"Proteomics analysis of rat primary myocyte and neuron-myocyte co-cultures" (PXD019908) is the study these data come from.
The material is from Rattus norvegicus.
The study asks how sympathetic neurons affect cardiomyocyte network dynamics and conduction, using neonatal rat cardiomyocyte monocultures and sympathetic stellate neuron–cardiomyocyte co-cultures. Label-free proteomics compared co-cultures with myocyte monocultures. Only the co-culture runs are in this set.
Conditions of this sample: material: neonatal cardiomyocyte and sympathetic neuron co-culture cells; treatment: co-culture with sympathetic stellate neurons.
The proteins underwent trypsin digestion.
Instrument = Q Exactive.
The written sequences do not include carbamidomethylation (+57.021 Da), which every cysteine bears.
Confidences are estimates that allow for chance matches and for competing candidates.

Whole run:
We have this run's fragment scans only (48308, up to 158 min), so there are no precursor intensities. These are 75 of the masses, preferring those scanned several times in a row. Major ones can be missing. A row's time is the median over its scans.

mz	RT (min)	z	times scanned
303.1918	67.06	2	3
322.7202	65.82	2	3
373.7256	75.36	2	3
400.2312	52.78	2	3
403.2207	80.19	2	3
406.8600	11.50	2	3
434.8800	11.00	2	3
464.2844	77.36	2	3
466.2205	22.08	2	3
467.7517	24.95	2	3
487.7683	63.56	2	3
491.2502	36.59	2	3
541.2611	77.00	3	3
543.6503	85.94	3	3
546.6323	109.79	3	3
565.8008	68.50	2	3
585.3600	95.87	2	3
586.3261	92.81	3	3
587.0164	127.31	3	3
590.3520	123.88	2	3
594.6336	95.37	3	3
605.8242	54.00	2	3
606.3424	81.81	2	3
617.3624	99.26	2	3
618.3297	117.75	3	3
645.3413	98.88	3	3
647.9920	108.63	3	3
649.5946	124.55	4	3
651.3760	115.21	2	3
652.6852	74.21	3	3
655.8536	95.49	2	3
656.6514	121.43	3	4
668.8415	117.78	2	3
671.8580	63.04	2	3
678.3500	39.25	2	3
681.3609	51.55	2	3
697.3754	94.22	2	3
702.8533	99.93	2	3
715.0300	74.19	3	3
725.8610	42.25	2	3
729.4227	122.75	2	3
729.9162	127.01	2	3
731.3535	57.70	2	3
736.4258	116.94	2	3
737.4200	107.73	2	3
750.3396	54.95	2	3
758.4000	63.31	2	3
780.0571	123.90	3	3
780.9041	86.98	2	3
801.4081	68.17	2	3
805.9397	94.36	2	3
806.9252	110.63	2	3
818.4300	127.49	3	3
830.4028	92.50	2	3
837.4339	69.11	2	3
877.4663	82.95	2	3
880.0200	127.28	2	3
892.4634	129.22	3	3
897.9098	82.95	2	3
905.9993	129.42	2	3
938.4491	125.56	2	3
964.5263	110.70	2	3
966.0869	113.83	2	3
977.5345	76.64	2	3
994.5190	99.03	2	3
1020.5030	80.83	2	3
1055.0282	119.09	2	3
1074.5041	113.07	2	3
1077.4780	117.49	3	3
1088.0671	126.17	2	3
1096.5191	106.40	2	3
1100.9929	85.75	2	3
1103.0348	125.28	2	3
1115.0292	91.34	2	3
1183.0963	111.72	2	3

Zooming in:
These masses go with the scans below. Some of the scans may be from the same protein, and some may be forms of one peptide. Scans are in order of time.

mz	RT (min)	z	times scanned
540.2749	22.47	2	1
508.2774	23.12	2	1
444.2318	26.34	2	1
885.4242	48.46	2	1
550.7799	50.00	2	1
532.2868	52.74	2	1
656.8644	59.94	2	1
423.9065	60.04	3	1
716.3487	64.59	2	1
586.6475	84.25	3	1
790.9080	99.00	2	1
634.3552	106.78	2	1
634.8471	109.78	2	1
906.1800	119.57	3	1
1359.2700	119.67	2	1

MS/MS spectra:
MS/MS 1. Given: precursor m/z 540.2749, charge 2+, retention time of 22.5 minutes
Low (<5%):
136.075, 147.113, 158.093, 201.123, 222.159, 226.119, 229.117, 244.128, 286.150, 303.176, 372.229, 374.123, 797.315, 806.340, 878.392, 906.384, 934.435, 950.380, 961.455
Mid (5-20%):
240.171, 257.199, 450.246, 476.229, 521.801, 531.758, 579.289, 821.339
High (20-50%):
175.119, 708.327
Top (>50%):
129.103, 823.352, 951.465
Leading candidate: KKDEEFQR [99%]
Protein: Putative divalent cation/proton antiporter TMEM165 (Tmem165, Q4V899)
Explained peaks:
175.119  y1 +R
303.176  y2 +Q
450.246  y3 +F
579.289  y4 +E
708.327  y5 +E
823.352  y6 +D
951.465  y7 +K
476.229  y7²⁺
257.199  b2 +KK
372.229  b3 +D
158.093  y1-NH3
286.150  y2-NH3
806.340  y6-NH3
934.435  y7-NH3
240.171  b2-NH3
531.758  precursor-NH3²⁺
244.128  internal-KD

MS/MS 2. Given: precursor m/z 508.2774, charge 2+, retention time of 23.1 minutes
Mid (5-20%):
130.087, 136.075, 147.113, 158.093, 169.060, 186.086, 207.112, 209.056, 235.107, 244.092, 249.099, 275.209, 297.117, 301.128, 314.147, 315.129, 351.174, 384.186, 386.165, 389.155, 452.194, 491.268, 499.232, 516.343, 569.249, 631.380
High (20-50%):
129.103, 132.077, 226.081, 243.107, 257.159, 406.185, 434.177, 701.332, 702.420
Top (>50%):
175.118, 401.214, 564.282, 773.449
Leading candidate: NQAADQIKK [99%]
Protein: Succinate--CoA ligase [GDP-forming] subunit beta, mitochondrial (Suclg2, A0A8I6AHY6)
Explained peaks:
147.113  y1 +K
275.209  y2 +K
516.343  y4 +QI
631.380  y5 +D
702.420  y6 +A
773.449  y7 +A
243.107  b2 +NQ
314.147  b3 +A
129.103  y1-H2O
130.087  y1-NH3
226.081  b2-NH3
297.117  b3-NH3
315.129  internal-ADQ
386.165  internal-QAAD

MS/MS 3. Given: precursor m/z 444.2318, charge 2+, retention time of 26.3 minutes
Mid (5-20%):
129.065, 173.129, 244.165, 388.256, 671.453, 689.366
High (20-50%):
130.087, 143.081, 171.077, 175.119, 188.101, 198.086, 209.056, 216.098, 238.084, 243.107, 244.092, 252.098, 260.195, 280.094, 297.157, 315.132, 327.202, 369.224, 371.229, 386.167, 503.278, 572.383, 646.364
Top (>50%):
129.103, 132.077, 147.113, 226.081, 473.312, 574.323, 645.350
Relative to scan 2, the neutral mass is about 128.09 Da lighter. Shared peaks include scan 2's b2 and y1. Shifted by that mass: that scan's y4 to 388.256 (y3 here), y5 to 503.278 (y4 here), y6 to 574.323 (y5 here), y7 to 645.350 (y6 here).
Leading candidate: NQAADQIK [99%]
Protein: Succinate--CoA ligase [GDP-forming] subunit beta, mitochondrial (Suclg2, A0A8I6AHY6)
Explained peaks:
147.113  y1 +K
260.195  y2 +I
388.256  y3 +Q
503.278  y4 +D
574.323  y5 +A
645.350  y6 +A
243.107  b2 +NQ
129.103  y1-H2O
130.087  y1-NH3
371.229  y3-NH3
226.081  b2-NH3
386.167  internal-QAAD

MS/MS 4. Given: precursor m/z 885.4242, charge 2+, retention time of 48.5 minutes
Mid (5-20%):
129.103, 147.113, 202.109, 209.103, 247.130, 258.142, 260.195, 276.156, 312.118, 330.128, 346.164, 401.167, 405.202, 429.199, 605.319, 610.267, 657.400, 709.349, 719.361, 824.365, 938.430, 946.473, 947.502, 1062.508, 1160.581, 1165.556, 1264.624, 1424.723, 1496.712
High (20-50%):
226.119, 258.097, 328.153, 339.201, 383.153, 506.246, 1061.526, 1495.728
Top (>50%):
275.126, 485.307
Leading candidate: unassigned

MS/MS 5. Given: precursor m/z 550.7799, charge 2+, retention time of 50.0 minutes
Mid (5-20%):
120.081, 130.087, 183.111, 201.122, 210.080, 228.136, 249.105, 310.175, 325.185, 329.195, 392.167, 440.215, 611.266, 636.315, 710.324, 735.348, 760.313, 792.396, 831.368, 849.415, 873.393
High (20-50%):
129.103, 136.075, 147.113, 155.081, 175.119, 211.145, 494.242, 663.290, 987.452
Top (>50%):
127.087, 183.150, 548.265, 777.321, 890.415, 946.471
Leading candidate: IPLNN[+0.9840]GVGCR [99%]
Protein: Endoplasmic reticulum-Golgi intermediate compartment protein (Ergic1, A0ABK0LBR7)
Explained peaks:
175.119  y1 +R
392.167  y3 +GC
548.265  y5 +GV
663.290  y6 +N[+0.9840]
777.321  y7 +N
890.415  y8 +L
987.452  y9 +P
494.242  y9²⁺
211.145  b2 +IP
760.313  y7-NH3
873.393  y8-NH3
183.150  a2
228.136  internal-LN
325.185  internal-PLN
440.215  internal-PLNN[+0.9840]

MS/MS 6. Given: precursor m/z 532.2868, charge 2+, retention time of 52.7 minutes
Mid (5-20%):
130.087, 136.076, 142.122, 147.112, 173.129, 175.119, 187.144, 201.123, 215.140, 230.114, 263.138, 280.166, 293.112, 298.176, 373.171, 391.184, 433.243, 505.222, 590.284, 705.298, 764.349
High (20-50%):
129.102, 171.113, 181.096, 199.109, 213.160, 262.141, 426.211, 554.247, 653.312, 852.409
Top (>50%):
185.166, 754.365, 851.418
Leading candidate: IVPTVYEDK [99%]
Protein: Endoplasmic reticulum-Golgi intermediate compartment protein (Ergic1, A0ABK0LBR7)
Explained peaks:
147.112  y1 +K
262.141  y2 +D
391.184  y3 +E
554.247  y4 +Y
653.312  y5 +V
754.365  y6 +T
851.418  y7 +P
426.211  y7²⁺
213.160  b2 +IV
129.102  y1-H2O
130.087  y1-NH3
373.171  y3-H2O
185.166  a2
171.113  internal-PT-CO
173.129  internal-TV-CO
181.096  internal-PT-H2O
199.109  internal-PT
201.123  internal-TV
263.138  internal-VY
280.166  internal-VPT-H2O
293.112  internal-YE
298.176  internal-VPT
590.284  internal-PTVYE
136.076  immonium Y

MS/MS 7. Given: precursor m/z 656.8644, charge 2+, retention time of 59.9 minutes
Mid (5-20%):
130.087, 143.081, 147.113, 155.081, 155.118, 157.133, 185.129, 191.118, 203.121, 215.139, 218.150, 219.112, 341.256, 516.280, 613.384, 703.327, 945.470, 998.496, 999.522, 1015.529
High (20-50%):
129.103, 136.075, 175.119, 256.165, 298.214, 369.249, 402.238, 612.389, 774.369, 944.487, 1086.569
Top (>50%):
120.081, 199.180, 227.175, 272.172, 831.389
Leading candidate: LLAALGGNSNPSAK [99%]
Protein: Large ribosomal subunit protein P2 (Rplp2, P02401)
Explained peaks:
147.113  y1 +K
218.150  y2 +A
402.238  y4 +PS
516.280  y5 +N
774.369  y8 +GNS
831.389  y9 +G
944.487  y10 +L
1015.529  y11 +A
1086.569  y12 +A
227.175  b2 +LL
298.214  b3 +A
369.249  b4 +A
129.103  y1-H2O
130.087  y1-NH3
998.496  y11-NH3
199.180  a2
341.256  a4
143.081  internal-AA
157.133  internal-LA-CO
185.129  internal-LA
256.165  internal-LAA

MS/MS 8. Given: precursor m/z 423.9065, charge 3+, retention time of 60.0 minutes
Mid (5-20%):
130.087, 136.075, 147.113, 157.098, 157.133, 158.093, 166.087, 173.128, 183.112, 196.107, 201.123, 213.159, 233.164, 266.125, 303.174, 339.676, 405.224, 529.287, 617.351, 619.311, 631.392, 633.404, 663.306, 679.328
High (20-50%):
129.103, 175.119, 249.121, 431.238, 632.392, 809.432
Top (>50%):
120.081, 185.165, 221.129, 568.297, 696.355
Leading candidate: LVTFLQHQQR [99%]
Protein: 1-phosphatidylinositol 4,5-bisphosphate phosphodiesterase delta-1 (Plcd1, P10688)
Explained peaks:
175.119  y1 +R
303.174  y2 +Q
431.238  y3 +Q
568.297  y4 +H
696.355  y5 +Q
809.432  y6 +L
405.224  y6²⁺
529.287  y8²⁺ +TF
213.159  b2 +LV
158.093  y1-NH3
679.328  y5-NH3
185.165  a2
173.128  internal-VT-CO
183.112  internal-VT-H2O
201.123  internal-VT
266.125  internal-QH
120.081  immonium F

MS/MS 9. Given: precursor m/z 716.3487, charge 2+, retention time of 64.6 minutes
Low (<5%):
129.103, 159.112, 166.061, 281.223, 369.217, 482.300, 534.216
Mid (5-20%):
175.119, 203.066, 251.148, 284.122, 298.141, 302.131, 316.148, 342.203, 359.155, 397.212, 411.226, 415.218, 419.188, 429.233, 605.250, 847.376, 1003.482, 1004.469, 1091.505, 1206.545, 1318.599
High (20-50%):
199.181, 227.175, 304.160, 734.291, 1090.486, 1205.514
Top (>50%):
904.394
Leading candidate: ILDSVGIEADDER [99%]
Protein: Large ribosomal subunit protein P2 (Rplp2, P02401)
Explained peaks:
175.119  y1 +R
304.160  y2 +E
419.188  y3 +D
534.216  y4 +D
605.250  y5 +A
734.291  y6 +E
847.376  y7 +I
904.394  y8 +G
1090.486  y10 +SV
1205.514  y11 +D
1318.599  y12 +L
227.175  b2 +IL
342.203  b3 +D
429.233  b4 +S
411.226  b4-H2O
199.181  a2
203.066  internal-DS
284.122  internal-DSV-H2O
298.141  internal-LDS-H2O
302.131  internal-DSV
316.148  internal-LDS
359.155  internal-DSVG
415.218  internal-LDSV

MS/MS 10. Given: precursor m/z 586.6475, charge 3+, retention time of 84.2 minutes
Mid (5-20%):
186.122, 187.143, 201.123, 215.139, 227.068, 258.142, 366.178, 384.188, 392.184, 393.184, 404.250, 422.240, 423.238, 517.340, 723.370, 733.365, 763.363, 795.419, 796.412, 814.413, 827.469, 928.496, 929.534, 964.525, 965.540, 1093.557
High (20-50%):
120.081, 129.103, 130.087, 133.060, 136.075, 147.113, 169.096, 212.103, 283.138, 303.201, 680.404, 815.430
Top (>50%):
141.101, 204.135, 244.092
Leading candidate: APPNATLEHFYLTVGK [99%]
Protein: Ceramide synthase 2 (Cers2, Q3T1K1)
Explained peaks:
147.113  y1 +K
204.135  y2 +G
303.201  y3 +V
404.250  y4 +T
517.340  y5 +L
680.404  y6 +Y
827.469  y7 +F
964.525  y8 +H
1093.557  y9 +E
795.419  y14²⁺
169.096  b2 +AP
129.103  y1-H2O
130.087  y1-NH3
186.122  y2-H2O
141.101  a2
187.143  internal-TL-CO
201.123  internal-TV
212.103  internal-PN
215.139  internal-TL
283.138  internal-PNA
384.188  internal-PNAT
120.081  immonium F
136.075  immonium Y

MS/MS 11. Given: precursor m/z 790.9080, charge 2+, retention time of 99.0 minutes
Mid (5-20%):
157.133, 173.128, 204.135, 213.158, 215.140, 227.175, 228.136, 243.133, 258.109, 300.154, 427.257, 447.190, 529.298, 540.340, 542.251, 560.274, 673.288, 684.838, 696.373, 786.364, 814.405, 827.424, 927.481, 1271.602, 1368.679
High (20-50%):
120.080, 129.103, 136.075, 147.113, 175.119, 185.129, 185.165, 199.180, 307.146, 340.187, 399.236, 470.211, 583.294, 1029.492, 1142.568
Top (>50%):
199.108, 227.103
Leading candidate: LVPELSDMIIYCK [99%]
Protein: 1-phosphatidylinositol 4,5-bisphosphate phosphodiesterase delta-1 (Plcd1, P10688)
Explained peaks:
147.113  y1 +K
307.146  y2 +C
470.211  y3 +Y
583.294  y4 +I
696.373  y5 +I
827.424  y6 +M
1029.492  y8 +SD
1142.568  y9 +L
1271.602  y10 +E
1368.679  y11 +P
684.838  y11²⁺
213.158  b2 +LV
129.103  y1-H2O
185.165  a2
340.187  internal-PEL
542.251  internal-PELSD
673.288  internal-PELSDM
136.075  immonium Y

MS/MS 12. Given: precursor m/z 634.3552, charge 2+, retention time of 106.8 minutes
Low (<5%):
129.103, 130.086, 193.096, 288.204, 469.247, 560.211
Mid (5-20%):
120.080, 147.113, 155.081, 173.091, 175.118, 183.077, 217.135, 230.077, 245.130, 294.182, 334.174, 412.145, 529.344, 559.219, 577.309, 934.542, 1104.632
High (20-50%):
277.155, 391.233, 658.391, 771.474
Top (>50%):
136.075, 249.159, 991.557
Leading candidate: YLGYLEQLLR [99%]
Protein: Alpha-S1-casein (CSN1S1, P02662, Bos taurus), a common contaminant
Explained peaks:
175.118  y1 +R
288.204  y2 +L
529.344  y4 +QL
658.391  y5 +E
771.474  y6 +L
934.542  y7 +Y
991.557  y8 +G
1104.632  y9 +L
277.155  b2 +YL
334.174  b3 +G
249.159  a2
136.075  immonium Y

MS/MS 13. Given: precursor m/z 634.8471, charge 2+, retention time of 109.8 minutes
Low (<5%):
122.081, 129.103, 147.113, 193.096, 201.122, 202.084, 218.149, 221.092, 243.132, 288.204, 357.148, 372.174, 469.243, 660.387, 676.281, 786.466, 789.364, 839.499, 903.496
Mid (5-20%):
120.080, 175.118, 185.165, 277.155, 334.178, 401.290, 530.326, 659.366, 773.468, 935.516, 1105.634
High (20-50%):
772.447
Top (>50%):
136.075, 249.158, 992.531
Relative to scan 12, the neutral mass is about 0.98 Da heavier. Shared peaks include that scan's b2, b3, y1 and y2. Shifted by that mass: scan 12's y4 to 530.326, y5 to 659.366, y6 to 772.447, y7 to 935.516, y8 to 992.531.
Leading candidate: YLGYLEQ[+0.9840]LLR [99%]
Protein: Alpha-S1-casein (CSN1S1, P02662, Bos taurus), a common contaminant
Explained peaks:
175.118  y1 +R
288.204  y2 +L
401.290  y3 +L
530.326  y4 +Q[+0.9840]
659.366  y5 +E
772.447  y6 +L
935.516  y7 +Y
992.531  y8 +G
1105.634  y9 +L
277.155  b2 +YL
334.178  b3 +G
249.158  a2
193.096  internal-GY-CO
221.092  internal-GY
243.132  internal-LE
372.174  internal-LEQ[+0.9840]
136.075  immonium Y

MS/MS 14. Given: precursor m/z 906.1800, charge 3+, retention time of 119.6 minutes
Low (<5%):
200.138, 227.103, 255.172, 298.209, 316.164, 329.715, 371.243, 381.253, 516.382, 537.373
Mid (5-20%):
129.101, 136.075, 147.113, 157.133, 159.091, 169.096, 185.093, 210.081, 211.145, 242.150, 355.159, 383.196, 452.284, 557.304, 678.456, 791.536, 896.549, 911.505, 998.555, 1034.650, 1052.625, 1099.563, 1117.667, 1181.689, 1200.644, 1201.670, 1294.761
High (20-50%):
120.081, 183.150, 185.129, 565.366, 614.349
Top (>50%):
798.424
Leading candidate: AILGPILLDQPLDGVTTSLPSPEQLK with an M+1 precursor [90%]
Protein: 1-phosphatidylinositol 4,5-bisphosphate phosphodiesterase delta-1 (Plcd1, P10688)
Explained peaks:
147.113  y1 +K
614.349  y5
798.424  y7 +PS
911.505  y8 +L
998.555  y9 +S
1200.644  y11 +TT
185.129  b2 +AI
298.209  b3 +L
452.284  b5 +GP
565.366  b6 +I
678.456  b7 +L
791.536  b8 +L
129.101  y1-H2O
157.133  a2
537.373  a6
183.150  internal-PI-CO
185.093  internal-PS
211.145  internal-PI
227.103  internal-PE
242.150  internal-QL
355.159  internal-PEQ

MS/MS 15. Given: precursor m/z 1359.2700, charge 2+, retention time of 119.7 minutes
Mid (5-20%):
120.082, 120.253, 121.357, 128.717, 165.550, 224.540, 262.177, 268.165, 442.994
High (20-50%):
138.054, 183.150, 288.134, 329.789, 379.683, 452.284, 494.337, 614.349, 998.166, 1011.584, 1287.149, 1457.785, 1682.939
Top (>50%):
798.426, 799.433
Leading candidate: AILGPILLDQPLDGVTTSLPSPEQLK with an M+2 precursor [60%]
Protein: 1-phosphatidylinositol 4,5-bisphosphate phosphodiesterase delta-1 (Plcd1, P10688), if the peptide is right
Explained peaks:
614.349  y5
798.426  y7 +PS
452.284  b5
268.165  internal-LGP
799.433  y7 M+1

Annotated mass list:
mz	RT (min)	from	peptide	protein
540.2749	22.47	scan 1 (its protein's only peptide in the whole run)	KKDEEFQR	Tmem165 (rests on one peptide)
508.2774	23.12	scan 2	NQAADQIKK	Suclg2
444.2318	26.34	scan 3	NQAADQIK	Suclg2
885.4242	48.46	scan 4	unknown	-
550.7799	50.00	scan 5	IPLNN[+0.9840]GVGCR	Ergic1
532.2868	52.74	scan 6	IVPTVYEDK	Ergic1
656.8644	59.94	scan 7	LLAALGGNSNPSAK	Rplp2
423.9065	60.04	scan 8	LVTFLQHQQR	Plcd1
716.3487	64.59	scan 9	ILDSVGIEADDER	Rplp2
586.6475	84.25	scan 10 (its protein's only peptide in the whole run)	APPNATLEHFYLTVGK	Cers2 (rests on one peptide)
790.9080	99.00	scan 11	LVPELSDMIIYCK	Plcd1
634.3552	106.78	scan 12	YLGYLEQLLR	CSN1S1 of Bos taurus, a contaminant
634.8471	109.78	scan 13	YLGYLEQ[+0.9840]LLR	CSN1S1 of Bos taurus, a contaminant
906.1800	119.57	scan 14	AILGPILLDQPLDGVTTSLPSPEQLK with an M+1 precursor	Plcd1
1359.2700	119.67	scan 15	AILGPILLDQPLDGVTTSLPSPEQLK with an M+2 precursor (uncertain)	Plcd1, if the peptide is right

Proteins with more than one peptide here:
- Scans 2 and 3: 2 peptides of Succinate--CoA ligase [GDP-forming] subunit beta, mitochondrial (Suclg2, A0A8I6AHY6). These scans cover residues 229-237 of its 442 residues.
- Scans 5 and 6: 2 peptides of Endoplasmic reticulum-Golgi intermediate compartment protein (Ergic1, A0ABK0LBR7). These scans cover residues 130-139 and 214-222 of its 313 residues.
- Scans 7 and 9: 2 peptides of Large ribosomal subunit protein P2 (Rplp2, P02401). These scans cover residues 8-21 and 26-38 of its 115 residues.
- Scans 8, 11 and 14: 3 peptides of 1-phosphatidylinositol 4,5-bisphosphate phosphodiesterase delta-1 (Plcd1, P10688). These scans cover residues 233-242, 407-432 and 488-500 of its 756 residues. Scan 15 may belong here too.